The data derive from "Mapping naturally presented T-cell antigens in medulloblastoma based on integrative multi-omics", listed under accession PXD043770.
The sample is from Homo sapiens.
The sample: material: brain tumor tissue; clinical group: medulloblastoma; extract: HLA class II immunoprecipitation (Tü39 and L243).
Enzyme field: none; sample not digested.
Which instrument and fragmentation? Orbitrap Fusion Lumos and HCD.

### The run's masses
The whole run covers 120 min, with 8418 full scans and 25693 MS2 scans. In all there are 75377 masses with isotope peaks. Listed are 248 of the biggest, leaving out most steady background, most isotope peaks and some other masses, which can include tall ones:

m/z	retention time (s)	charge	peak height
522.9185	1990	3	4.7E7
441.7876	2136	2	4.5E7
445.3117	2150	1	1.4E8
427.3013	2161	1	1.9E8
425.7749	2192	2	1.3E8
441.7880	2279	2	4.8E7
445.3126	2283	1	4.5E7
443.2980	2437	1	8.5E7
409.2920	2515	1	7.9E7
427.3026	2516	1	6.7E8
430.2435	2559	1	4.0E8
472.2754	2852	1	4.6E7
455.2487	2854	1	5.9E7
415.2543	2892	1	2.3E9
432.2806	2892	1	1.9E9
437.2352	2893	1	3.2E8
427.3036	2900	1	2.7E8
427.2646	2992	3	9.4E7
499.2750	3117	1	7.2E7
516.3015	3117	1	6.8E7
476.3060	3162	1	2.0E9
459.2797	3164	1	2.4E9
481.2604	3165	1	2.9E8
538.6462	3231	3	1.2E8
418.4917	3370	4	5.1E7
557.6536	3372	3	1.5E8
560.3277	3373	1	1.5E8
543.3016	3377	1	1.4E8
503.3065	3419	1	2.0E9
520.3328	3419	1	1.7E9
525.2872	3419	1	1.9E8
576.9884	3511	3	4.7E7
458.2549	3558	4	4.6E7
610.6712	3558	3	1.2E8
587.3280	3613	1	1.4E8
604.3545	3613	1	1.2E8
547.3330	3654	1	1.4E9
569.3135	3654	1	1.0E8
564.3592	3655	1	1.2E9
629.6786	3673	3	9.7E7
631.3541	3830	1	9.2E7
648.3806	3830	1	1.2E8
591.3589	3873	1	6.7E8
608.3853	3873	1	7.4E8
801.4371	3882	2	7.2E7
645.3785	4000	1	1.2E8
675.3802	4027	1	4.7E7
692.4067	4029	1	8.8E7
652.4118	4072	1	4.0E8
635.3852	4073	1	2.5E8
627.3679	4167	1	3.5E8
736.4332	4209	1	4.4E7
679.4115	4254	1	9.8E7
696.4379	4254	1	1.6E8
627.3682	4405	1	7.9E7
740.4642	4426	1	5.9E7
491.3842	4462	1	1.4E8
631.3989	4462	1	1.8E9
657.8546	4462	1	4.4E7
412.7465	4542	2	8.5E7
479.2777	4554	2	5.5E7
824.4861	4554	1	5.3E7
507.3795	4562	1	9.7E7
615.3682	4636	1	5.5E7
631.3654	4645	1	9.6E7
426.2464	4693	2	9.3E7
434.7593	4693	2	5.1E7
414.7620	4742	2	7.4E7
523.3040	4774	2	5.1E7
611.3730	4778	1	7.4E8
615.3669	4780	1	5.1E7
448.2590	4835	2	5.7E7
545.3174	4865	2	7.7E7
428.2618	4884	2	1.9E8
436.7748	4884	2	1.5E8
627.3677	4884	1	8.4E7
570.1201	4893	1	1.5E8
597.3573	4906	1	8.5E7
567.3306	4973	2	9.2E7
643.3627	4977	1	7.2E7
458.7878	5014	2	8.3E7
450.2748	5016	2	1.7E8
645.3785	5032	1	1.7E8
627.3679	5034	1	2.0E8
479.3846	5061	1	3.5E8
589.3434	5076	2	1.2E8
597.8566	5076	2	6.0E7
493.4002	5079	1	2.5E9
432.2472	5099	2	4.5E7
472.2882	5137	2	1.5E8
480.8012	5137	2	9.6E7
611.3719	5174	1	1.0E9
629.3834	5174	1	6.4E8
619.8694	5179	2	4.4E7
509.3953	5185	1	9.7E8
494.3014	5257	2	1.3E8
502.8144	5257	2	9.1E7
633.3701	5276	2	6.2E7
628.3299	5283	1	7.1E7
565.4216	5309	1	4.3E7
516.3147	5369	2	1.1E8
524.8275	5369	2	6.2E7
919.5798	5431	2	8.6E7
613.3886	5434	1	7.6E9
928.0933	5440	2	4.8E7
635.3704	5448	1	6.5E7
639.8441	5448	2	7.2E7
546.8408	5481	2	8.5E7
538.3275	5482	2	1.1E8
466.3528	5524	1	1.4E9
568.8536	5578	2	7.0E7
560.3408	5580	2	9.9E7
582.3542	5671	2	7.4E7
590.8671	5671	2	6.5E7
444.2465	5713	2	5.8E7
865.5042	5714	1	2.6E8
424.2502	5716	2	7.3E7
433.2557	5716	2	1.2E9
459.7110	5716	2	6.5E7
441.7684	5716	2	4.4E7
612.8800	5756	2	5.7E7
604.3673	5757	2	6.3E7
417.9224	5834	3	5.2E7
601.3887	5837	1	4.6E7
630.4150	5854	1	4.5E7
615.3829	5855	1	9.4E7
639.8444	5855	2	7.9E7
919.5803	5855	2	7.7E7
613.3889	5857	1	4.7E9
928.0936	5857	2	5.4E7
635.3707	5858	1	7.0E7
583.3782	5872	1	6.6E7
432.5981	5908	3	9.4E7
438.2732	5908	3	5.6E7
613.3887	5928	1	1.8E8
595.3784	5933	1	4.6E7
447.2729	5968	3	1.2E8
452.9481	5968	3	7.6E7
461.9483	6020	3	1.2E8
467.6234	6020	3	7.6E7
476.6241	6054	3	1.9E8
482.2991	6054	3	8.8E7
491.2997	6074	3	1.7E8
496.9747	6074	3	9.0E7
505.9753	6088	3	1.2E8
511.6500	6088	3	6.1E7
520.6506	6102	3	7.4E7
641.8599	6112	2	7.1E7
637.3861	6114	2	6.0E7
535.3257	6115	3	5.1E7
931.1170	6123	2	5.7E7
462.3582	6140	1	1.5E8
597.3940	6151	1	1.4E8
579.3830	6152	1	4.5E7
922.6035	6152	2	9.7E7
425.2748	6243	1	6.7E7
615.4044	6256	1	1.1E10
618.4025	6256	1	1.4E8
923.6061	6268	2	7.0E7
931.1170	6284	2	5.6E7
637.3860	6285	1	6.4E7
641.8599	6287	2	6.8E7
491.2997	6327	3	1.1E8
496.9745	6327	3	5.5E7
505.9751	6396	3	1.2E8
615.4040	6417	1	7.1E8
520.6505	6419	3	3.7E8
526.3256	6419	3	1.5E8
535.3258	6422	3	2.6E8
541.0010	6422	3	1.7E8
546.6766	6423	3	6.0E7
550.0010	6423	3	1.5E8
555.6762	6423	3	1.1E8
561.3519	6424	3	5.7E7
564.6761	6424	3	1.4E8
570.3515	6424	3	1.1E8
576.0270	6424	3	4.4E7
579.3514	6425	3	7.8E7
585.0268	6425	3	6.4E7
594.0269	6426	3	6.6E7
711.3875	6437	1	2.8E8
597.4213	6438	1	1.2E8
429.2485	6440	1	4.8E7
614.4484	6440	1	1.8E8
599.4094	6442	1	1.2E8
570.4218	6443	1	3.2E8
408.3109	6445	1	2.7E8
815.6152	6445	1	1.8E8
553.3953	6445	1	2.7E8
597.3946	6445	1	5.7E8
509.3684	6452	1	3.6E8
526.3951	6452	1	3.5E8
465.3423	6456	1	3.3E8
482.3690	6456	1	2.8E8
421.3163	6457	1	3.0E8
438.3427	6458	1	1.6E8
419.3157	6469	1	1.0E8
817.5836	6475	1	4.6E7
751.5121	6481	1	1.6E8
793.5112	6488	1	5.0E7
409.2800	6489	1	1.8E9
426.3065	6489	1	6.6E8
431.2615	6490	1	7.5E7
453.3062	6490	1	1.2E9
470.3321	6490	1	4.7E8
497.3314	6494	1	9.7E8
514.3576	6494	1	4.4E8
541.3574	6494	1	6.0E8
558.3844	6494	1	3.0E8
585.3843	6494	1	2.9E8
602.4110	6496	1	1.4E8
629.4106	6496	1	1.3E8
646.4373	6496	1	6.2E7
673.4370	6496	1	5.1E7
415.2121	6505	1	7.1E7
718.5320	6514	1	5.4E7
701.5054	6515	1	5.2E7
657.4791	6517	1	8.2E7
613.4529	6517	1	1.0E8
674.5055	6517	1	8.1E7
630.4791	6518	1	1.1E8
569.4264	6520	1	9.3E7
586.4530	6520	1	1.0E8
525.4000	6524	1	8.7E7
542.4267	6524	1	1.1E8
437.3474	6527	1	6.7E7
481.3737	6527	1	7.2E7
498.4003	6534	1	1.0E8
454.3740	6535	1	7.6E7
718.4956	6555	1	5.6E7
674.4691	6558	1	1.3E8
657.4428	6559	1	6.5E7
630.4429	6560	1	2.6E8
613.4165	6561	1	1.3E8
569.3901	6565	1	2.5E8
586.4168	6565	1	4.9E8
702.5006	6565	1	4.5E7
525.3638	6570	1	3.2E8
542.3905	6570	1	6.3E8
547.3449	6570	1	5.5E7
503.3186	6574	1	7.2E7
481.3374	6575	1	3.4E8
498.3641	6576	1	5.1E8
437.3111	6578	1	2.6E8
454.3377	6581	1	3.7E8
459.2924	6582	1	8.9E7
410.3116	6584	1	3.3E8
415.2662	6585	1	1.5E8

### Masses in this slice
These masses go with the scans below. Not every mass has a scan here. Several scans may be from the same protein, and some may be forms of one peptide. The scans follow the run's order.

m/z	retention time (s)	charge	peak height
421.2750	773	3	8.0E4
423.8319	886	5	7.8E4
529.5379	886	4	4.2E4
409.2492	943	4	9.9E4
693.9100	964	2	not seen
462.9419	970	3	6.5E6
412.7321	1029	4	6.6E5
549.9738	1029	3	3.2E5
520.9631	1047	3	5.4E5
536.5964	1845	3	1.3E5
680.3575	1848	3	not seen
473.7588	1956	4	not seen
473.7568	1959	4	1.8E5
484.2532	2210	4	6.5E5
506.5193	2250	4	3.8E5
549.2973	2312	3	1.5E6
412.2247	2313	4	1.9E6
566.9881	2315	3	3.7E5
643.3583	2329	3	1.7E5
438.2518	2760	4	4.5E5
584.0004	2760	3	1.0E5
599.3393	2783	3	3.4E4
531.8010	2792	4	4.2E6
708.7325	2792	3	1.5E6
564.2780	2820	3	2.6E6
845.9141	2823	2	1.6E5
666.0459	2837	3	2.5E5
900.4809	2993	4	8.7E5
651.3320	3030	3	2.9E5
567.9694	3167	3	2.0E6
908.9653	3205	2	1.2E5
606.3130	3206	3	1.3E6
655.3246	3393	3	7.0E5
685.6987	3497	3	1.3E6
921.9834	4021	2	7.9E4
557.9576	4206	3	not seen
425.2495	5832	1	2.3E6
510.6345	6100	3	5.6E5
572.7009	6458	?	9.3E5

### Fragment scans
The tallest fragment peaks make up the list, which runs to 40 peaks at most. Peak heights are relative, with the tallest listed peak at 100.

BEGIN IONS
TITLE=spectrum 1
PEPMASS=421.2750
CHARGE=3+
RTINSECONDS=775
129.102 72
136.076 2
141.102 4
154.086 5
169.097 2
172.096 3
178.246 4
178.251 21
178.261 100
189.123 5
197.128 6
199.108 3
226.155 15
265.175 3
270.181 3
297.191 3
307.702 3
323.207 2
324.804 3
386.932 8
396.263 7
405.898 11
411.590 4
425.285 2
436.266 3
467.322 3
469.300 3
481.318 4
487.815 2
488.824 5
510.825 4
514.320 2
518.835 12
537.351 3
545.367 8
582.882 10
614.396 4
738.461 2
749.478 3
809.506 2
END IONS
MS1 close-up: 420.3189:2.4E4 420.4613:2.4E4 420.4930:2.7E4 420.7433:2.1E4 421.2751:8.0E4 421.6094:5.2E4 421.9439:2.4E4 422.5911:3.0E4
Proposed peptide: PKVKAHGKKVLG (high, 90%)
From: Hemoglobin subunit beta (HBB, P68871) (or a close relative)
Assigned peaks:
y2 189.123
y7 738.461
y8 809.506
y9^2+ 469.300
y10^2+ 518.835
y11^2+ 582.882
b2 226.155
b9^2+ 487.815
b10^2+ 537.351
y3-H2O 270.181

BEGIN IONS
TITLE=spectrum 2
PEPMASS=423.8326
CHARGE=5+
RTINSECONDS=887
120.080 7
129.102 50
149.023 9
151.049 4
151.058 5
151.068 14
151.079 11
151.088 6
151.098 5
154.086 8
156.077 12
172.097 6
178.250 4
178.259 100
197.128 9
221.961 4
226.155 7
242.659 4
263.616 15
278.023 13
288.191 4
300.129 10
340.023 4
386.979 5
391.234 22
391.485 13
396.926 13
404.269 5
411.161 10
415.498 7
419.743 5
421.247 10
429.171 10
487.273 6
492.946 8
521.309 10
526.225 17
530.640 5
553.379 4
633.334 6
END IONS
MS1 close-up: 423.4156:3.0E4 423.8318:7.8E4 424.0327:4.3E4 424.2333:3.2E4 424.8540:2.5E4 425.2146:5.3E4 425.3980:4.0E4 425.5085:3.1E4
Proposed peptide: SSRSSKTFKPKKNIPEGSH (high, 90%)
From: MOB kinase activator 1A (MOB1A, Q9H8S9)
Assigned peaks:
y1 156.077
y3 300.129
y4 429.171
y5 526.225
y5^2+ 263.616
b6 633.334
b13^3+ 492.946
b14^3+ 530.640
y4-H2O 411.161
imm. F 120.080

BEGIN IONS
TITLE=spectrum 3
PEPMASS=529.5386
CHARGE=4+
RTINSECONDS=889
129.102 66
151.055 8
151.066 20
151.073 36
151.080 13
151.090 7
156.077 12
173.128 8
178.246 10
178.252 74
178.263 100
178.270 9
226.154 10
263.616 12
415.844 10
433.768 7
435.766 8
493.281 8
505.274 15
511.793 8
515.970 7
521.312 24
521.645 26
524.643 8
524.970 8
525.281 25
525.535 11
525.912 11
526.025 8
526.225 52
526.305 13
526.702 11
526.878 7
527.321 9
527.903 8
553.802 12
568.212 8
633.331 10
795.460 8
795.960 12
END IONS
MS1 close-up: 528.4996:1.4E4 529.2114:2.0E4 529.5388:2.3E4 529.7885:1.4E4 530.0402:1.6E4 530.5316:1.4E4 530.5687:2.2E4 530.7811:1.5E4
The same neutral mass as scan 2, in a different charge state and at about the same time. Shared peaks include scan 2's b6, y1, y5 and y5^2+.
Proposed peptide: SSRSSKTFKPKKNIPEGSH (high, 90%)
From: MOB kinase activator 1A (MOB1A, Q9H8S9)
Assigned peaks:
y1 156.077
y5 526.225
y5^2+ 263.616
b6 633.331
b9^2+ 505.274
b10^2+ 553.802
b14^2+ 795.460
prec-NH3^4+ 525.281
prec-NH3^4+ M+1 525.535
b14^2+ M+1 795.960

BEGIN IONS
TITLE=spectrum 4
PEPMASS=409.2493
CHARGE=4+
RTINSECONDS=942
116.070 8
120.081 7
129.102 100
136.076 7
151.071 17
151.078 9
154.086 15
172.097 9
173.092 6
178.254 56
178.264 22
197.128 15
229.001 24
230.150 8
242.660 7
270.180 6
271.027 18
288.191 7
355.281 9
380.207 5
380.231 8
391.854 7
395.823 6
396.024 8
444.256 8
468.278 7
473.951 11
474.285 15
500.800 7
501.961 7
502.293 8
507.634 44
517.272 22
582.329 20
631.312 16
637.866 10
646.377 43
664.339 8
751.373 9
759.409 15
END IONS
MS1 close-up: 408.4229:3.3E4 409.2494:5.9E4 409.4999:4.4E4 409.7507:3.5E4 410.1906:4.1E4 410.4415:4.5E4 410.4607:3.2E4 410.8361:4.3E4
Proposed peptide: LTKKYLKKNNLRD (very high, 99%)
From: Large ribosomal subunit protein eL22 (RPL22, P35268) (or a close relative)
Assigned peaks:
y4 517.272
y5 631.312
y6 759.409
y6^2+ 380.207
y7^2+ 444.256
y8^2+ 500.800
y9^2+ 582.329
y10^2+ 646.377
y11^3+ 473.951
y12^3+ 507.634
y10-NH3^2+ 637.866
b2-H2O 197.128
imm. Y 136.076
y11^3+ M+1 474.285

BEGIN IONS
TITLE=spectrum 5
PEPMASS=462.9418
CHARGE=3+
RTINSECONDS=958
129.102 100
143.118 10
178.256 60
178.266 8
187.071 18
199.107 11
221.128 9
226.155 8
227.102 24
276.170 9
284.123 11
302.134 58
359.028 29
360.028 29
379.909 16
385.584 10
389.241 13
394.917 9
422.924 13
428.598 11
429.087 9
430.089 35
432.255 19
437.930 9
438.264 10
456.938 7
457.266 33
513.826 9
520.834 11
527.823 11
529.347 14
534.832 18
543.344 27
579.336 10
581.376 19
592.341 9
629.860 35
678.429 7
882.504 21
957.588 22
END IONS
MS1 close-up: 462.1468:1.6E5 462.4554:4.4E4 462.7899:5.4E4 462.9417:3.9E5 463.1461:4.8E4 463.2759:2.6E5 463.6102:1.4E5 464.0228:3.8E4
Proposed peptide: KTFKPKKNIPEG (high, 90%)
From: MOB kinase activator 1A (MOB1A, Q9H8S9) (or a close relative)
Assigned peaks:
y3 302.134
y8 882.504
y10^2+ 579.336
y11^2+ 629.860
b9^2+ 543.344
y2-H2O 187.071
y3-H2O 284.123
b9-NH3^2+ 534.832
prec-H2O^3+ 456.938
prec-NH3^3+ 457.266
int(PKKNI) 581.376
int(PKKNIP) 678.429

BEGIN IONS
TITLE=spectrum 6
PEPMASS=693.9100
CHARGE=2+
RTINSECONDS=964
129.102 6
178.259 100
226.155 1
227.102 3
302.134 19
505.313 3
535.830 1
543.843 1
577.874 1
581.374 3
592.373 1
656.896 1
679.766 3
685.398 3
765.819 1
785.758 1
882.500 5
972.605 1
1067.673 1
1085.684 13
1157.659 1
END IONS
Proposed peptide: KTFKPKKNIPEG (high, 90%)
From: MOB kinase activator 1A (MOB1A, Q9H8S9) (or a close relative)
Assigned peaks:
y3 302.134
y8 882.500
y10 1157.659
b4 505.313
b8 972.605
b9 1085.684
b9-H2O 1067.673
prec-NH3^2+ 685.398
int(PKKNI) 581.374

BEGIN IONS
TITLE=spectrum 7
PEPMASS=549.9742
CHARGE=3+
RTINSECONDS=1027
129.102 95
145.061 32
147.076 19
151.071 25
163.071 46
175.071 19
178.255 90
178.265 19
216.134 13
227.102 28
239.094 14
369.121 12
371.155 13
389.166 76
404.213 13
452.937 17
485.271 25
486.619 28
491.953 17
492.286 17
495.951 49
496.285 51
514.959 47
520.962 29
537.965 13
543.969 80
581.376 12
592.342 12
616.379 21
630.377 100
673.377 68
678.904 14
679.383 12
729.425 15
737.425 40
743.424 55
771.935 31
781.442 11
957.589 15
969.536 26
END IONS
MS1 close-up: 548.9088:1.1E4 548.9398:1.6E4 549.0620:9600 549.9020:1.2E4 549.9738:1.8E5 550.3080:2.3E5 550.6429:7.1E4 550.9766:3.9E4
Proposed peptide: SSKTFKPKKNIPEGS (very high, 99%)
From: MOB kinase activator 1A (MOB1A, Q9H8S9) (or a close relative)
Assigned peaks:
y2 163.071
y4 389.166
y9 969.536
y9^2+ 485.271
y12^2+ 673.377
y13^2+ 737.425
y13^3+ 491.953
y14^3+ 520.962
b2 175.071
b4 404.213
b6 679.383
b11^2+ 630.377
b12^2+ 678.904
b13^2+ 743.424
b14^2+ 771.935
y2-H2O 145.061
y4-H2O 371.155
a2 147.076
prec-H2O^3+ 543.969
int(SK) 216.134
int(PE) 227.102
int(PKKNI) 581.376
y13^3+ M+1 492.286

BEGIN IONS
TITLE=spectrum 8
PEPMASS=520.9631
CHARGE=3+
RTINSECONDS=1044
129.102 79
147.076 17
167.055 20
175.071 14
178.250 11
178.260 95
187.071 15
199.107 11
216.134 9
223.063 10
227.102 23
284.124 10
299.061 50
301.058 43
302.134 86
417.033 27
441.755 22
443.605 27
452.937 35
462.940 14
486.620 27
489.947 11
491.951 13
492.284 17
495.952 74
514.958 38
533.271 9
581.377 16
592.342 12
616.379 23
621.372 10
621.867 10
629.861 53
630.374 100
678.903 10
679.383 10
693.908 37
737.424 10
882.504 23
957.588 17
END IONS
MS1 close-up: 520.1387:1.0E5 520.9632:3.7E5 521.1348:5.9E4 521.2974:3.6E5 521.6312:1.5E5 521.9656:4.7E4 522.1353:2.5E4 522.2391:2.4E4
Relative to scan 7, this peptide measures about 87.03 Da lighter. Shared peaks include scan 7's b2, b6, b11^2+ and b12^2+. Moved by the same mass, divided by the ion's charge: that scan's y4 to 302.134 (y3 here), y9 to 882.504 (y8 here), y9^2+ to 441.755 (y8^2+ here), y12^2+ to 629.861 (y11^2+ here), y13^2+ to 693.908 (y12^2+ here).
Proposed peptide: SSKTFKPKKNIPEG (high, 90%)
From: MOB kinase activator 1A (MOB1A, Q9H8S9) (or a close relative)
Assigned peaks:
y3 302.134
y8 882.504
y8^2+ 441.755
y11^2+ 629.861
y12^2+ 693.908
y12^3+ 462.940
y13^2+ 737.424
y13^3+ 491.951
b2 175.071
b6 679.383
b11^2+ 630.374
b12^2+ 678.903
y2-H2O 187.071
y3-H2O 284.124
b5-H2O 533.271
b11-H2O^2+ 621.372
b11-NH3^2+ 621.867
a2 147.076
prec-H2O^3+ 514.958
int(PE-CO) 199.107
int(SK) 216.134
int(PE) 227.102
int(PKKNI) 581.377
y13^3+ M+1 492.284

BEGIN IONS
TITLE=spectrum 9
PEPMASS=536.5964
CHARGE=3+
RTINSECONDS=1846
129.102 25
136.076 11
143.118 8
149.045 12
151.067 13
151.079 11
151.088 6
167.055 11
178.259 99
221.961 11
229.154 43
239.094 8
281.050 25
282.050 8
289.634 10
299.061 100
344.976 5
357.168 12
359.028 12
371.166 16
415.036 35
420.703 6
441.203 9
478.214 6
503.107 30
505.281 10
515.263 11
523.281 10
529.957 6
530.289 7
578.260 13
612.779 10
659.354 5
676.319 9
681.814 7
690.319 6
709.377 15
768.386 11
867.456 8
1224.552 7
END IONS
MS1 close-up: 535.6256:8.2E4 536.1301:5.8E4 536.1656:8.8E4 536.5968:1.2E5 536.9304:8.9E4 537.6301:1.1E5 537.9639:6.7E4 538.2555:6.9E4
Proposed peptide: M(ox)RHHYVDSISHPL (very high, 99%)
From: Norrin (NDP, Q00604)
Assigned peaks:
y2 229.154
y7 768.386
y8 867.456
b3 441.203
b4 578.260
b4^2+ 289.634
b5^2+ 371.166
b6^2+ 420.703
b7^2+ 478.214
b11^2+ 690.319
b10-H2O 1224.552
b10-H2O^2+ 612.779
prec-CH4SO^3+ 515.263
imm. Y 136.076

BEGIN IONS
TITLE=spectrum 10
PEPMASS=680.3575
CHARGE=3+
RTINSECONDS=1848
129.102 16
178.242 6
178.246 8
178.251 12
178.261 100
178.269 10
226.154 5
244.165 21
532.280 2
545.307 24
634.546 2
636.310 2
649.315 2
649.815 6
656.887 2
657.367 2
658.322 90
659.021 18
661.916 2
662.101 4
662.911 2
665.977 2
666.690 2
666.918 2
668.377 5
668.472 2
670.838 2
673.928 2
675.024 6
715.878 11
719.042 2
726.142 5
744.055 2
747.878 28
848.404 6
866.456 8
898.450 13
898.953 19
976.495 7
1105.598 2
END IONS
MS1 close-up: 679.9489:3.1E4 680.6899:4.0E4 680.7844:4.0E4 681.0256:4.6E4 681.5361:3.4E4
Proposed peptide: WRYNEVKKKM(ox)DPGFPK (high, 90%)
From: 72 kDa type IV collagenase (MMP2, P08253)
Assigned peaks:
y2 244.165
y5 545.307
y9^2+ 532.280
b6 848.404
b7 976.495
b11^2+ 747.878
b14^2+ 898.450
y1-H2O 129.102
y2-H2O 226.154
prec-CH4SO^3+ 659.021
b14^2+ M+1 898.953

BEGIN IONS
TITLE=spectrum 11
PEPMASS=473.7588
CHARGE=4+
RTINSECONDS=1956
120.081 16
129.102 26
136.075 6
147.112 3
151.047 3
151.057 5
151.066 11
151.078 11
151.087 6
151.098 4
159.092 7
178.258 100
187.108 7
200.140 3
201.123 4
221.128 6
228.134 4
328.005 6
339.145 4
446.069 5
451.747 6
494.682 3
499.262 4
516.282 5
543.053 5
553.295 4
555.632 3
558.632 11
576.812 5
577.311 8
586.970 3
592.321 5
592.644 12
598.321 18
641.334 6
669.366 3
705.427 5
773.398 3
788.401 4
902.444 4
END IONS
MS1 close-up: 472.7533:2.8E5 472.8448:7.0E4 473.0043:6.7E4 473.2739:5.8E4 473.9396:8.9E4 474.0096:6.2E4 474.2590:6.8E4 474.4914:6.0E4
Proposed peptide: VQRVDAAFNWSKNKKT (high, 90%)
From: 72 kDa type IV collagenase (MMP2, P08253)
Assigned peaks:
y6 705.427
y9^2+ 576.812
y14^3+ 555.632
b2 228.134
b5 598.321
b6 669.366
a2 200.140
imm. F 120.081
imm. W 159.092

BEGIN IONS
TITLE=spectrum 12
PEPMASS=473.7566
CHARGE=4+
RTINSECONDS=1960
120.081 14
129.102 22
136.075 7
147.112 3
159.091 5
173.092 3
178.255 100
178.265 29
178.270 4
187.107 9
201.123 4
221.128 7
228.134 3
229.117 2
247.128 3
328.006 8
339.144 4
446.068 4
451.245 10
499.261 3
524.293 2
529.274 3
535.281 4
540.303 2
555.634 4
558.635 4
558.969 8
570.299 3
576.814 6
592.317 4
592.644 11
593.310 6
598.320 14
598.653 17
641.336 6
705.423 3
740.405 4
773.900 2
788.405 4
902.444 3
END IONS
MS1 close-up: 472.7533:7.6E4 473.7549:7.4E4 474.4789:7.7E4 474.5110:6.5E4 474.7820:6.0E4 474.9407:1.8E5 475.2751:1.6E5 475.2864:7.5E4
Same precursor as scan 11 and at about the same time. Shared peaks include scan 11's b2, y6, y9^2+ and y14^3+.
Proposed peptide: VQRVDAAFNWSKNKKT (high, 90%)
From: 72 kDa type IV collagenase (MMP2, P08253)
Assigned peaks:
y6 705.423
y9^2+ 576.814
y14^3+ 555.634
b2 228.134
b7 740.405
imm. F 120.081
imm. W 159.091

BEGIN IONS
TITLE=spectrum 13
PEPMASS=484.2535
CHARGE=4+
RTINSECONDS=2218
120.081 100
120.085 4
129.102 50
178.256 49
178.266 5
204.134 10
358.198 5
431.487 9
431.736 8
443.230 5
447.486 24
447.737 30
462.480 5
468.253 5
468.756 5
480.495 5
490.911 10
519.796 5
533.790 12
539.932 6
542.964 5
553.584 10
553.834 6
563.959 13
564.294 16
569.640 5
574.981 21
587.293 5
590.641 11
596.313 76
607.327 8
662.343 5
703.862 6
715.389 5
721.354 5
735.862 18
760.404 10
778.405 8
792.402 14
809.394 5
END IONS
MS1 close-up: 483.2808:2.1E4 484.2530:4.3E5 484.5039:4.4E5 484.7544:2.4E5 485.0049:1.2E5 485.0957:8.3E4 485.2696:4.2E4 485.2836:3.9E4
Proposed peptide: FPGREFKITHQEM(ox)IKG (high, 90%)
From: Methylthioribulose-1-phosphate dehydratase (APIP, Q96GX9)
Assigned peaks:
y2 204.134
y6 721.354
y14^3+ 563.959
y15^3+ 596.313
y15^4+ 447.486
b5 587.293
b7^2+ 431.736
b10^2+ 607.327
b13^2+ 809.394
b13^3+ 539.932
prec-CH4SO^4+ 468.253
int(PGREFK) 715.389
imm. F 120.081
y15^4+ M+1 447.737
y14^3+ M+1 564.294

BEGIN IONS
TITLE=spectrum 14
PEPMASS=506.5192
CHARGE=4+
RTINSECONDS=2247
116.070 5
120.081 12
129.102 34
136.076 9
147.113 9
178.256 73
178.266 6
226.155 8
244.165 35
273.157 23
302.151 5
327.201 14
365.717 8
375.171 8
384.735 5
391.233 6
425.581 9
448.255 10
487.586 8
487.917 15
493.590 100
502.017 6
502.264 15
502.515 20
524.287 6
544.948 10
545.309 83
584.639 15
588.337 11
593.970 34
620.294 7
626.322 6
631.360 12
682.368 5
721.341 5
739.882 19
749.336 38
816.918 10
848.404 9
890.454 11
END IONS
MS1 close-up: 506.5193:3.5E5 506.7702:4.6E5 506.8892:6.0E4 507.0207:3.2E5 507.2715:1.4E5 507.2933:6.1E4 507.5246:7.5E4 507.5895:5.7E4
Against scan 10, this peptide measures about 16.00 Da lighter. Shared peaks include that scan's b6, y2 and y5. Shifted by that mass, divided by the ion's charge: that scan's b11^2+ to 739.882, b14^2+ to 890.454, y9^2+ to 524.287.
Proposed peptide: WRYNEVKKKMDPGFPK (very high, 99%)
From: 72 kDa type IV collagenase (MMP2, P08253)
Assigned peaks:
y1 147.113
y2 244.165
y3 391.233
y4 448.255
y5 545.309
y5^2+ 273.157
y9^2+ 524.287
y10^2+ 588.337
y11^3+ 425.581
b4 620.294
b5 749.336
b5^2+ 375.171
b6 848.404
b10^2+ 682.368
b11^2+ 739.882
b11^3+ 493.590
b13^2+ 816.918
b13^3+ 544.948
b14^2+ 890.454
b14^3+ 593.970
b15^3+ 626.322
y1-H2O 129.102
y2-H2O 226.155
a5 721.341
prec-H2O^4+ 502.017
prec-NH3^4+ 502.264
int(PGF) 302.151
imm. F 120.081
imm. Y 136.076
prec-NH3^4+ M+1 502.515

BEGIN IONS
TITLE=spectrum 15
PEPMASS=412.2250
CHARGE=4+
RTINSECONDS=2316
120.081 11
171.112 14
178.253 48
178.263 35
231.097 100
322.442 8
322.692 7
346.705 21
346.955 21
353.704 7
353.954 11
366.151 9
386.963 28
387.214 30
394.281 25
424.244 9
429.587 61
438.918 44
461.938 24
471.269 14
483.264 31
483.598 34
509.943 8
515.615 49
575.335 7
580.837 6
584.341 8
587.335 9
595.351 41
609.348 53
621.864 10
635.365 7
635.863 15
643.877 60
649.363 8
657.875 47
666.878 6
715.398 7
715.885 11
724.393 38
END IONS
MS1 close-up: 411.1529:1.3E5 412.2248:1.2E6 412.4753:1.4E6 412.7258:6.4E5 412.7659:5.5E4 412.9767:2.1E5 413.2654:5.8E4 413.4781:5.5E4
Proposed peptide: TPGAGRFVPRKTFPD (high, 90%)
From: Dihydropyrimidinase-related protein 4 (DPYSL4, O14531)
Assigned peaks:
y2 231.097
y13^2+ 724.393
y13^3+ 483.264
y14^3+ 515.615
y14^4+ 386.963
b11^2+ 584.341
y13-NH3^2+ 715.885
b11-H2O^2+ 575.335
a2 171.112
imm. F 120.081
y14^4+ M+1 387.214
y13^3+ M+1 483.598

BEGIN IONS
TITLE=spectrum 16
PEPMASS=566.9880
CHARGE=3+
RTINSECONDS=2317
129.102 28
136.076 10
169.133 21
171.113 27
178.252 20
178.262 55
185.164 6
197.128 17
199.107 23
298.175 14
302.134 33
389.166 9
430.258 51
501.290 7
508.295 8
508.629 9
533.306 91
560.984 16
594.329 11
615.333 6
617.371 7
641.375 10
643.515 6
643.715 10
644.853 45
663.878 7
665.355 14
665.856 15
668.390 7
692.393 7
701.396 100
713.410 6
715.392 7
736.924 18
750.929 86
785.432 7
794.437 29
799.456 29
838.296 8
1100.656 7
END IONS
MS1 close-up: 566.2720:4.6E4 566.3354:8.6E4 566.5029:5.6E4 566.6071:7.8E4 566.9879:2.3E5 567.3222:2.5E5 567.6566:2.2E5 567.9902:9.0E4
Proposed peptide: TPVITWRKVTKSPEG (very high, 99%)
From: Insulin-like growth factor-binding protein-like 1 (IGFBPL1, Q8WX77)
Assigned peaks:
y3 302.134
y4 389.166
y9^2+ 501.290
y10^2+ 594.329
y11^2+ 644.853
y12^2+ 701.396
y13^2+ 750.929
y14^2+ 799.456
y14^3+ 533.306
b2 199.107
b3 298.175
y12-H2O^2+ 692.393
a2 171.113
prec-H2O^3+ 560.984
int(PV-CO) 169.133
int(PV) 197.128

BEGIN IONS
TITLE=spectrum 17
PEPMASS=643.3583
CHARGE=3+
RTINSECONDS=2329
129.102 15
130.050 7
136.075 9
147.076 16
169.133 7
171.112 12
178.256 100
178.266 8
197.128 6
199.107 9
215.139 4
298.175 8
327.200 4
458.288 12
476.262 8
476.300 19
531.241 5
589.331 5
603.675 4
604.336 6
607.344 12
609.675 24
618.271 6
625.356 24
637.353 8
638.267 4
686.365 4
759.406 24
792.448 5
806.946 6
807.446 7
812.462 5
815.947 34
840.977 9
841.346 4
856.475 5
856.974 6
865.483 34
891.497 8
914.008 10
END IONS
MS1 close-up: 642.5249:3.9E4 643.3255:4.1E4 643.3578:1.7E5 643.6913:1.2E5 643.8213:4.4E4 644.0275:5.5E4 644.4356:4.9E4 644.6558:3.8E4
Relative to scan 16, the neutral mass is about 229.11 Da heavier. The peaks in common include that scan's b2 and b3. Moved by the same mass, divided by the ion's charge: that scan's y3 to 531.241 (y5 here), y4 to 618.271 (y6 here), y11^2+ to 759.406 (y13^2+ here), y12^2+ to 815.947 (y14^2+ here), y13^2+ to 865.483 (y15^2+ here).
Proposed peptide: TPVITWRKVTKSPEGTQ (very high, 99%)
From: Insulin-like growth factor-binding protein-like 1 (IGFBPL1, Q8WX77)
Assigned peaks:
y1 147.076
y5 531.241
y6 618.271
y13^2+ 759.406
y14^2+ 815.947
y15^2+ 865.483
y16^2+ 914.008
y16^3+ 609.675
b2 199.107
b3 298.175
b14^2+ 812.462
b15^2+ 840.977
b16^2+ 891.497
y1-NH3 130.050
y14-H2O^2+ 806.946
y15-H2O^2+ 856.475
y15-NH3^2+ 856.974
a2 171.112
prec-H2O^3+ 637.353
int(PV-CO) 169.133
int(PV) 197.128
int(IT) 215.139
y14-H2O^2+ M+1 807.446

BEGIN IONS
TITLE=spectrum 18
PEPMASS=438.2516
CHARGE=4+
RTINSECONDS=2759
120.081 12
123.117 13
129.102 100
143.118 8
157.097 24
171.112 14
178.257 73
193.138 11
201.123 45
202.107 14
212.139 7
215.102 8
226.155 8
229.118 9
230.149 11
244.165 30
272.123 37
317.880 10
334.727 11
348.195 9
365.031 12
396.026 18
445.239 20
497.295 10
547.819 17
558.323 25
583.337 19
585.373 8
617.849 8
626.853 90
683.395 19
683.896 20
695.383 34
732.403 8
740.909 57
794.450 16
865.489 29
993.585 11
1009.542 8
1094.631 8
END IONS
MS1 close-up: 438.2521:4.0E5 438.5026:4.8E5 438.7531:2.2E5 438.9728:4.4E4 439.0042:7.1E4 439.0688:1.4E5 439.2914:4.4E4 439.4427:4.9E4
Proposed peptide: LGVDISATKAVHISNPK (very high, 99%)
From: Phenylalanine--tRNA ligase beta subunit (FARSB, Q9NSD9)
Assigned peaks:
y2 244.165
y4 445.239
y5 558.323
y6 695.383
y6^2+ 348.195
y7 794.450
y8 865.489
y9 993.585
y9^2+ 497.295
y10 1094.631
y10^2+ 547.819
y11^2+ 583.337
y12^2+ 626.853
y13^2+ 683.395
y14^2+ 740.909
b2 171.112
y1-H2O 129.102
y2-H2O 226.155
y12-H2O^2+ 617.849
a2 143.118
int(GV) 157.097
int(IS) 201.123
int(TK-H2O) 212.139
int(VD) 215.102
int(DI) 229.118
int(TK) 230.149
int(GVD) 272.123
y13^2+ M+1 683.896

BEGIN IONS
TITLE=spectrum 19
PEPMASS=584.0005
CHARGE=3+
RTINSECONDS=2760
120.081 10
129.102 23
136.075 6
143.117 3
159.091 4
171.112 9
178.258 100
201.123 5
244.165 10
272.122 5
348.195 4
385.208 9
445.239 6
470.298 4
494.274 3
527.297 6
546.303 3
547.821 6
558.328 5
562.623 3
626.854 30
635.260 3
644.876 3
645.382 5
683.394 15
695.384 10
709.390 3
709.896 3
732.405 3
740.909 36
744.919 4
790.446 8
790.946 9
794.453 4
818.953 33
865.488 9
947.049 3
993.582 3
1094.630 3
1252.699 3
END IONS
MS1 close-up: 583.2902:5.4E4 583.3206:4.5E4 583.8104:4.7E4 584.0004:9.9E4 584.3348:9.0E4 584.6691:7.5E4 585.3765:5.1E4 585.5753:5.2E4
Same neutral mass as scan 18, in a different charge state and at about the same time. The peaks in common include scan 18's y7, y8, y9, y10, y10^2+, y12^2+, y13^2+ and y14^2+.
Proposed peptide: LGVDISATKAVHISNPK (very high, 99%)
From: Phenylalanine--tRNA ligase beta subunit (FARSB, Q9NSD9)
Assigned peaks:
y2 244.165
y4 445.239
y5 558.328
y6 695.384
y6^2+ 348.195
y7 794.453
y8 865.488
y9 993.582
y10 1094.630
y10^2+ 547.821
y12 1252.699
y12^2+ 626.854
y13^2+ 683.394
y14^2+ 740.909
y14^3+ 494.274
y15^2+ 790.446
y15^3+ 527.297
y16^2+ 818.953
y16^3+ 546.303
b2 171.112
b4 385.208
y1-H2O 129.102
a2 143.117
int(IS) 201.123
int(GVD) 272.122
y15^2+ M+1 790.946

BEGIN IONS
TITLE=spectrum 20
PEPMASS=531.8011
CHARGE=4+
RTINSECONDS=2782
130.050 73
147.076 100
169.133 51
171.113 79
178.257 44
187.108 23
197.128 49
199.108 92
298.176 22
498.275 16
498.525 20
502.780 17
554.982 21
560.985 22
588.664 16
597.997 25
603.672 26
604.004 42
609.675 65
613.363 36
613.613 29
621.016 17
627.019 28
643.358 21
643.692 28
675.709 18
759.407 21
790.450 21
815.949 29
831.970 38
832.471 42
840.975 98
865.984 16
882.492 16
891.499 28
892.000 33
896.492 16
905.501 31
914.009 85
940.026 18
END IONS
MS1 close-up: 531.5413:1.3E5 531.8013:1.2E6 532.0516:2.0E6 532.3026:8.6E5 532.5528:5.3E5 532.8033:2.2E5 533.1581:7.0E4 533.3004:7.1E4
Compared with scan 17, the neutral mass is about 196.12 Da heavier. The peaks in common include scan 17's y1, y13^2+, y14^2+, y16^2+ and y16^3+.
Proposed peptide: VPTPVITWRKVTKSPEGTQ (high, 90%)
From: Insulin-like growth factor-binding protein-like 1 (IGFBPL1, Q8WX77)
Assigned peaks:
y1 147.076
y13^2+ 759.407
y14^2+ 815.949
y16^2+ 914.009
y16^3+ 609.675
y17^3+ 643.358
y18^3+ 675.709
b2 197.128
b3 298.176
y1-NH3 130.050
y16-NH3^2+ 905.501
a2 169.133
y17^3+ M+1 643.692

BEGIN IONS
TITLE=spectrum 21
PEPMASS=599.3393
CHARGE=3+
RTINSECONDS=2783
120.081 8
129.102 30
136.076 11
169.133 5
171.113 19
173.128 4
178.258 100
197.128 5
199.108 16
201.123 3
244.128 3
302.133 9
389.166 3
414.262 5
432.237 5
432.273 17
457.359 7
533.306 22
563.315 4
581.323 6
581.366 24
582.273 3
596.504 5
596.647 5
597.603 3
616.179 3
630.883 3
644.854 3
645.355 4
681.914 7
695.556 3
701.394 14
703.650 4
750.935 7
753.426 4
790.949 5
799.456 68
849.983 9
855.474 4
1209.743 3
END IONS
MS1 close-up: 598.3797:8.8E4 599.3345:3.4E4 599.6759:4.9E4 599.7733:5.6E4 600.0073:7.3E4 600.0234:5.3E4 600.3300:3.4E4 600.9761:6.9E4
Relative to scan 16, the neutral mass is about 97.05 Da heavier. Shared peaks include that scan's y3, y4, y11^2+, y12^2+, y13^2+, y14^2+ and y14^3+.
Proposed peptide: PTPVITWRKVTKSPEG (high, 90%)
From: Insulin-like growth factor-binding protein-like 1 (IGFBPL1, Q8WX77)
Assigned peaks:
y3 302.133
y4 389.166
y11^2+ 644.854
y12^2+ 701.394
y13^2+ 750.935
y14^2+ 799.456
y14^3+ 533.306
y15^2+ 849.983
b2 199.108
y14-NH3^2+ 790.949
a2 171.113
y11^2+ M+1 645.355

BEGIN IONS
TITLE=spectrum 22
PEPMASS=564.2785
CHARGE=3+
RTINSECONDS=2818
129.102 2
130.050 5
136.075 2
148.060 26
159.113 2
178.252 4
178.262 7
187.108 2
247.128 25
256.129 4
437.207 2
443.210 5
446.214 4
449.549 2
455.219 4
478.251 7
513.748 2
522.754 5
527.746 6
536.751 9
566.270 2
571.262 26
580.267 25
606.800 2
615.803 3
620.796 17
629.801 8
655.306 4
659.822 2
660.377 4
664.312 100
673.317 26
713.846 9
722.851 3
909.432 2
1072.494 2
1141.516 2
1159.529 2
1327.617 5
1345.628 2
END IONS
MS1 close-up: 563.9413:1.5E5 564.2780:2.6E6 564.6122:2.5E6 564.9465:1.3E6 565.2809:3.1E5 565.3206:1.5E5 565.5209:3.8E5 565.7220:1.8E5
Proposed peptide: RSPHWGSTYSVSVVE (very high, 99%)
From: Prostaglandin-H2 D-isomerase (PTGDS, P41222)
Assigned peaks:
y1 148.060
y2 247.128
b4 478.251
b8 909.432
b8^2+ 455.219
b9 1072.494
b9^2+ 536.751
b10 1159.529
b10^2+ 580.267
b11^2+ 629.801
b12 1345.628
b12^2+ 673.317
b13^2+ 722.851
y1-H2O 130.050
b8-H2O^2+ 446.214
b9-H2O^2+ 527.746
b10-H2O 1141.516
b10-H2O^2+ 571.262
b11-H2O^2+ 620.796
b12-H2O 1327.617
b12-H2O^2+ 664.312
b13-H2O^2+ 713.846
int(SV-CO) 159.113
int(SV) 187.108
imm. Y 136.075

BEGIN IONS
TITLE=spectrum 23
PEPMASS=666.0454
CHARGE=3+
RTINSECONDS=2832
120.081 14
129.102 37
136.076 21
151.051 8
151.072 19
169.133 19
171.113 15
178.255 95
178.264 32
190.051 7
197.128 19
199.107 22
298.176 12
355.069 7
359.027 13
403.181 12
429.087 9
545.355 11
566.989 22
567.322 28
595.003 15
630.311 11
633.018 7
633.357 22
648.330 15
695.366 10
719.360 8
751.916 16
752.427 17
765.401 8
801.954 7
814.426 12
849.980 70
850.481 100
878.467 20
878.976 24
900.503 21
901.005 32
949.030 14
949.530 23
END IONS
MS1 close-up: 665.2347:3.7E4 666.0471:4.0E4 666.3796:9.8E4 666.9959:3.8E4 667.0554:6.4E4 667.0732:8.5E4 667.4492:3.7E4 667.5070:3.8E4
Against scan 20, this peptide measures about 128.06 Da lighter. The peaks in common include scan 20's b2 and b3. Shifted by that mass, divided by the ion's charge: scan 20's y14^2+ to 751.916 (y13^2+ here), y16^2+ to 849.980 (y15^2+ here), y16^3+ to 566.989 (y15^3+ here), y18^3+ to 633.018 (y17^3+ here).
Proposed peptide: VPTPVITWRKVTKSPEGT (high, 90%)
From: Insulin-like growth factor-binding protein-like 1 (IGFBPL1, Q8WX77)
Assigned peaks:
y4 403.181
y7 719.360
y13^2+ 751.916
y15^2+ 849.980
y15^3+ 566.989
y16^2+ 900.503
y17^2+ 949.030
y17^3+ 633.018
b2 197.128
b3 298.176
a2 169.133
y15^3+ M+1 567.322
y15^2+ M+1 850.481
y16^2+ M+1 901.005
y17^2+ M+1 949.530

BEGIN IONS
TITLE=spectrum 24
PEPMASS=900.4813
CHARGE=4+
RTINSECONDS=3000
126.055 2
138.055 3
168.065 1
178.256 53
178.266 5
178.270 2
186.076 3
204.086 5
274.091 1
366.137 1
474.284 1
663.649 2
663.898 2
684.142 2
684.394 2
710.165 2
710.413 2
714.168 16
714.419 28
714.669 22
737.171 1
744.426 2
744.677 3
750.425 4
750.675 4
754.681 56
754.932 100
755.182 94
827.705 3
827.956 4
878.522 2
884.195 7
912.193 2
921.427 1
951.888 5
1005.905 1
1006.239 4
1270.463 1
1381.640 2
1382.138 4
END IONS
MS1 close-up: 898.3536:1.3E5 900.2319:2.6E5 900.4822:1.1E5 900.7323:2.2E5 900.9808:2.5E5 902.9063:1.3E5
Proposed peptide: no confident match

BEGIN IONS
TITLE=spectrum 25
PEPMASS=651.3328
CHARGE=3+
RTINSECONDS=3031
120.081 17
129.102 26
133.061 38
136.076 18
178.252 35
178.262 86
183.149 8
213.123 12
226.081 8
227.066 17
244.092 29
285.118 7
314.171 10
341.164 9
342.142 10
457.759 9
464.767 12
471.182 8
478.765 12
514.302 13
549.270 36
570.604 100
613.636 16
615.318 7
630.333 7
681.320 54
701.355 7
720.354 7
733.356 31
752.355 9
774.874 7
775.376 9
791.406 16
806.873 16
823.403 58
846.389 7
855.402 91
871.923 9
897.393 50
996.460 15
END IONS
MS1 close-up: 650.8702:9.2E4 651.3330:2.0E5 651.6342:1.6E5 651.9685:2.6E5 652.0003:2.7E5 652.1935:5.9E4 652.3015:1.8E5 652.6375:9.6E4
Proposed peptide: LPM(ox)GSIKNVVSEPIEGHE (high, 90%)
From: Ubiquitin domain-containing protein UBFD1 (UBFD1, O14562)
Assigned peaks:
y2 285.118
y3 342.142
y4 471.182
y6 681.320
y6^2+ 341.164
y8 897.393
y9 996.460
y17^3+ 613.636
b6 615.318
b9^2+ 478.765
a2 183.149

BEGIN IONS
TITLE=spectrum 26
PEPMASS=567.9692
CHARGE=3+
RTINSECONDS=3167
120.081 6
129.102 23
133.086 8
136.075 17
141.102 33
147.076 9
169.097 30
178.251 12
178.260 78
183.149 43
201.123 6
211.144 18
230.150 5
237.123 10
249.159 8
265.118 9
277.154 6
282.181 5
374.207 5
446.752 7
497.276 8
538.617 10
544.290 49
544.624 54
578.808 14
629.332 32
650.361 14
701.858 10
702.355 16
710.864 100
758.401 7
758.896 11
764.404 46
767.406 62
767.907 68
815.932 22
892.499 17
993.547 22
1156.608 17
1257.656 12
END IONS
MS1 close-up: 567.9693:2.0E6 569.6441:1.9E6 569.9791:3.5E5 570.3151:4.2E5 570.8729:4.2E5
Proposed peptide: APIYTYTKNFRLSQ (very high, 99%)
From: 72 kDa type IV collagenase (MMP2, P08253)
Assigned peaks:
y1 147.076
y5 650.361
y6 764.404
y7 892.499
y7^2+ 446.752
y8 993.547
y8^2+ 497.276
y9 1156.608
y9^2+ 578.808
y10 1257.656
y10^2+ 629.332
y11^2+ 710.864
y12^2+ 767.406
y13^2+ 815.932
y13^3+ 544.290
b2 169.097
b3 282.181
y11-H2O^2+ 701.858
y11-NH3^2+ 702.355
y12-H2O^2+ 758.401
y12-NH3^2+ 758.896
a2 141.102
int(PI-CO) 183.149
int(LS) 201.123
int(PI) 211.144
int(TK) 230.150
int(YT-CO) 237.123
int(IY-CO) 249.159
int(YT) 265.118
int(IY) 277.154
int(PIY) 374.207
imm. F 120.081
imm. Y 136.075
y13^3+ M+1 544.624
y12^2+ M+1 767.907

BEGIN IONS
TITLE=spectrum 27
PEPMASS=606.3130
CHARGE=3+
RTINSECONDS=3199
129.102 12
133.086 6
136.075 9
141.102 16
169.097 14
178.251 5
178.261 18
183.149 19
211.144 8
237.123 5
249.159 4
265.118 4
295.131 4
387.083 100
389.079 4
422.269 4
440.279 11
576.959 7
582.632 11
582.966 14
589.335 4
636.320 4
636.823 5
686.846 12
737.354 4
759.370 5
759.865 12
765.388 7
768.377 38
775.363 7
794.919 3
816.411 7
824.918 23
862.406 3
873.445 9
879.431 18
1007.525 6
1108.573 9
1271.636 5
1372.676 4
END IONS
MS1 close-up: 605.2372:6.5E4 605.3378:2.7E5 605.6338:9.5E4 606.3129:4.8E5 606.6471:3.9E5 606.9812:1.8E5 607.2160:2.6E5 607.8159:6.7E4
Compared with scan 26, the neutral mass is about 115.03 Da heavier. Recurring here: that scan's b2. Moved by the same mass: scan 26's y5 to 765.388 (y6 here), y6 to 879.431 (y7 here), y7 to 1007.525 (y8 here), y8 to 1108.573 (y9 here), y9 to 1271.636 (y10 here).
Proposed peptide: APIYTYTKNFRLSQD (very high, 99%)
From: 72 kDa type IV collagenase (MMP2, P08253)
Assigned peaks:
y6 765.388
y7 879.431
y8 1007.525
y9 1108.573
y10 1271.636
y10^2+ 636.320
y11 1372.676
y11^2+ 686.846
y12^2+ 768.377
y13^2+ 824.918
y14^2+ 873.445
y14^3+ 582.632
b2 169.097
y7-NH3 862.406
y12-H2O^2+ 759.370
y12-NH3^2+ 759.865
y13-NH3^2+ 816.411
a2 141.102
int(PI-CO) 183.149
int(PI) 211.144
int(YT-CO) 237.123
int(YT) 265.118
imm. Y 136.075
y14^3+ M+1 582.966
y10^2+ M+1 636.823

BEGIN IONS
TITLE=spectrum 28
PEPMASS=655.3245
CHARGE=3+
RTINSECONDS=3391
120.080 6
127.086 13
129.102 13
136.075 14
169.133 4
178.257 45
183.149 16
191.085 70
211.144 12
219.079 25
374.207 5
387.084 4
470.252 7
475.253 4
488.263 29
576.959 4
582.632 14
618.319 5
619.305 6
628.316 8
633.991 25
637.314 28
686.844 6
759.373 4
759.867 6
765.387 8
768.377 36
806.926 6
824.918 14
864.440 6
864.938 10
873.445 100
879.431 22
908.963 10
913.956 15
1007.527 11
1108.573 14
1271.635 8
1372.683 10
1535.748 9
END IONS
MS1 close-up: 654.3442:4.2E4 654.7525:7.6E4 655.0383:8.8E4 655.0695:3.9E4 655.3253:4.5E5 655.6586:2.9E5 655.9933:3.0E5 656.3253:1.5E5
Compared with scan 27, the neutral mass is about 147.03 Da heavier. Recurring here: scan 27's y9, y10, y11, y11^2+, y12^2+, y13^2+, y14^2+ and y14^3+.
Proposed peptide: M(ox)APIYTYTKNFRLSQD (very high, 99%)
From: 72 kDa type IV collagenase (MMP2, P08253)
Assigned peaks:
y5 618.319
y6 765.387
y7 879.431
y8 1007.527
y9 1108.573
y10 1271.635
y11 1372.683
y11^2+ 686.844
y12 1535.748
y12^2+ 768.377
y13^2+ 824.918
y14^2+ 873.445
y14^3+ 582.632
y15^2+ 908.963
b2 219.079
y12-H2O^2+ 759.373
y12-NH3^2+ 759.867
y14-H2O^2+ 864.440
y14-NH3^2+ 864.938
a2 191.085
prec-CH4SO^3+ 633.991
int(PI-CO) 183.149
int(PI) 211.144
int(PIY) 374.207
int(PIYT) 475.253
imm. F 120.080
imm. Y 136.075

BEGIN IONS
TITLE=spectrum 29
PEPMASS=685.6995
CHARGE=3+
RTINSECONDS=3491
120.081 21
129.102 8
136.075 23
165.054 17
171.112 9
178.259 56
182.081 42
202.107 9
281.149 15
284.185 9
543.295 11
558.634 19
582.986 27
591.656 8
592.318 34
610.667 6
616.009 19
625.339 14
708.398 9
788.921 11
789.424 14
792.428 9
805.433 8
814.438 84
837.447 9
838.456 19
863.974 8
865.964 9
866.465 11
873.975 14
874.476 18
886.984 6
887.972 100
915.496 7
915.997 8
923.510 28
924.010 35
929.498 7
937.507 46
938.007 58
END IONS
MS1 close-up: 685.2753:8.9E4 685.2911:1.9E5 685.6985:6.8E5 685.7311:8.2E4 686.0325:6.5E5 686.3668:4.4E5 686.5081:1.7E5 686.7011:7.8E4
Proposed peptide: TPGAGRFVPRKTFPDFVY (low, 60%)
From: Dihydropyrimidinase-related protein 4 (DPYSL4, O14531), if the peptide is right
Assigned peaks:
y1 182.081
y2 281.149
b13^2+ 708.398
b15^2+ 814.438
b16^2+ 887.972
b17^2+ 937.507
b15-H2O^2+ 805.433
a2 171.112
imm. F 120.081
imm. Y 136.075
b17^2+ M+1 938.007

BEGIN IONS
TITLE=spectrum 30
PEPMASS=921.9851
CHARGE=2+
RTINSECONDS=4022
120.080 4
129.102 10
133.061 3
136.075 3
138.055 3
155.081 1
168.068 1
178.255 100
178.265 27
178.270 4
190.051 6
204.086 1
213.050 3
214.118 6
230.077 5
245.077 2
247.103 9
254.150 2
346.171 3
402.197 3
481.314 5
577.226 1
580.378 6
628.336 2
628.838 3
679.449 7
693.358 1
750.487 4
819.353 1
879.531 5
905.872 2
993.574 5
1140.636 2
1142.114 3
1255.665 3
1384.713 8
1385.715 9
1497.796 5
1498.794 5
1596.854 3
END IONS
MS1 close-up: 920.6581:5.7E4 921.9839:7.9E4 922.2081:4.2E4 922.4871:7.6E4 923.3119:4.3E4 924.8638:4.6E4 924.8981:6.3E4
Proposed peptide: GPVKVVVAENFDEIVNN (very high, 99%)
From: Protein disulfide-isomerase A3 (PDIA3, P30101)
Assigned peaks:
y1 133.061
y2 247.103
y3 346.171
b2 155.081
b3 254.150
b5 481.314
b6 580.378
b7 679.449
b8 750.487
b9 879.531
b10 993.574
b11 1140.636
b12 1255.665
b12^2+ 628.336
b13 1384.713
b14 1497.796
b15 1596.854
y2-NH3 230.077
imm. F 120.080
b12^2+ M+1 628.838
b13 M+1 1385.715
b14 M+1 1498.794

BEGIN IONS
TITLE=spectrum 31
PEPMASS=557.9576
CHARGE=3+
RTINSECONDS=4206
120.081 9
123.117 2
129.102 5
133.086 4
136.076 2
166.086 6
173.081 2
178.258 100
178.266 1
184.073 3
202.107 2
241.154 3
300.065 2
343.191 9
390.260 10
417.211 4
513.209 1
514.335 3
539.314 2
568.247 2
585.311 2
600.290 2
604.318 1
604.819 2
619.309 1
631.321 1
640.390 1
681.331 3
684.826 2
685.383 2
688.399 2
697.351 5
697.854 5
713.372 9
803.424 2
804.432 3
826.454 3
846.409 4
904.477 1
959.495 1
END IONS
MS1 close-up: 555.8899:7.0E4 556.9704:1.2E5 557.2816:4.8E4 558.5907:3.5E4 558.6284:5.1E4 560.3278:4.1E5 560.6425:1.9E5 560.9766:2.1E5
Proposed peptide: ADARWILSQTHNIF (high, 90%)
From: Zinc transporter 7 (SLC30A7, Q8NEW0)
Assigned peaks:
y1 166.086
y5 631.321
y7 846.409
y8 959.495
b5 600.290
b6 713.372
b7 826.454
b12^2+ 697.351
imm. F 120.081
b12^2+ M+1 697.854
Probably co-isolated: TPSYVAFTDTERLIG (3+), giving b6 619.309, y6 688.399, y7 803.424, y8 904.477

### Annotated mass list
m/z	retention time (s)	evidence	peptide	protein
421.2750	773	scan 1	PKVKAHGKKVLG	HBB (or a close relative)
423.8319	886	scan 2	SSRSSKTFKPKKNIPEGSH	MOB1A
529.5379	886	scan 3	SSRSSKTFKPKKNIPEGSH	MOB1A
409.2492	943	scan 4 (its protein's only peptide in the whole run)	LTKKYLKKNNLRD	RPL22 (or a close relative) (rests on one peptide)
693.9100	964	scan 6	KTFKPKKNIPEG	MOB1A (or a close relative)
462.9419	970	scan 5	KTFKPKKNIPEG	MOB1A (or a close relative)
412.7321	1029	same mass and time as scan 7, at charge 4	SSKTFKPKKNIPEGS	MOB1A (or a close relative)
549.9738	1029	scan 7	SSKTFKPKKNIPEGS	MOB1A (or a close relative)
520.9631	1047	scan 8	SSKTFKPKKNIPEG	MOB1A (or a close relative)
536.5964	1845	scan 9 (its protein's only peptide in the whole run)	M(ox)RHHYVDSISHPL	NDP (rests on one peptide)
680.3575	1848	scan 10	WRYNEVKKKM(ox)DPGFPK	MMP2
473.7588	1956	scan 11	VQRVDAAFNWSKNKKT	MMP2
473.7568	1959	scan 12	VQRVDAAFNWSKNKKT	MMP2
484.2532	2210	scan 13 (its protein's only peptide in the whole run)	FPGREFKITHQEM(ox)IKG	APIP (rests on one peptide)
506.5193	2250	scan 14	WRYNEVKKKMDPGFPK	MMP2
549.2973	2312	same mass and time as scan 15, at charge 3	TPGAGRFVPRKTFPD	DPYSL4
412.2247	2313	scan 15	TPGAGRFVPRKTFPD	DPYSL4
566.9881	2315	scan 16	TPVITWRKVTKSPEG	IGFBPL1
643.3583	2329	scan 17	TPVITWRKVTKSPEGTQ	IGFBPL1
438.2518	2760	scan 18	LGVDISATKAVHISNPK	FARSB
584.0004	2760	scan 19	LGVDISATKAVHISNPK	FARSB
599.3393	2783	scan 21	PTPVITWRKVTKSPEG	IGFBPL1
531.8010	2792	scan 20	VPTPVITWRKVTKSPEGTQ	IGFBPL1
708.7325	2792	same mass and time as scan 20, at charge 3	VPTPVITWRKVTKSPEGTQ	IGFBPL1
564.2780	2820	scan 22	RSPHWGSTYSVSVVE	PTGDS
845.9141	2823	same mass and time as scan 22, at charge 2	RSPHWGSTYSVSVVE	PTGDS
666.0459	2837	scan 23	VPTPVITWRKVTKSPEGT	IGFBPL1
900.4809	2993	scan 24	unlabelled	-
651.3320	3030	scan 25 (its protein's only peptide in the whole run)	LPM(ox)GSIKNVVSEPIEGHE	UBFD1 (rests on one peptide)
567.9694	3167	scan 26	APIYTYTKNFRLSQ	MMP2
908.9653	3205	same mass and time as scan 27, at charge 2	APIYTYTKNFRLSQD	MMP2
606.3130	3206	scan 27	APIYTYTKNFRLSQD	MMP2
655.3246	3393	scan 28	M(ox)APIYTYTKNFRLSQD	MMP2
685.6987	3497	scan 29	TPGAGRFVPRKTFPDFVY (uncertain)	DPYSL4, if the peptide is right
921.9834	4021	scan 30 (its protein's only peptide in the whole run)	GPVKVVVAENFDEIVNN	PDIA3 (rests on one peptide)
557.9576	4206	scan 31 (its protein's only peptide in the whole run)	ADARWILSQTHNIF	SLC30A7 (rests on one peptide)
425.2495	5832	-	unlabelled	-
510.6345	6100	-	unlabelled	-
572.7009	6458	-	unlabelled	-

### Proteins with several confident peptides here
- Scans 2, 3, 5, 6, 7 and 8: 4 peptides of MOB kinase activator 1A (MOB1A, Q9H8S9). These scans cover residues 6-24 of its 216 residues. 3 of the peptides could also come from a close relative.
- Scans 10, 11, 12, 14, 26, 27 and 28: 5 peptides of 72 kDa type IV collagenase (MMP2, P08253). These scans cover residues 421-436, 565-580 and 589-604 of its 660 residues.
- Scans 16, 17, 20, 21 and 23: 5 peptides of Insulin-like growth factor-binding protein-like 1 (IGFBPL1, Q8WX77). These scans cover residues 181-199 of its 278 residues.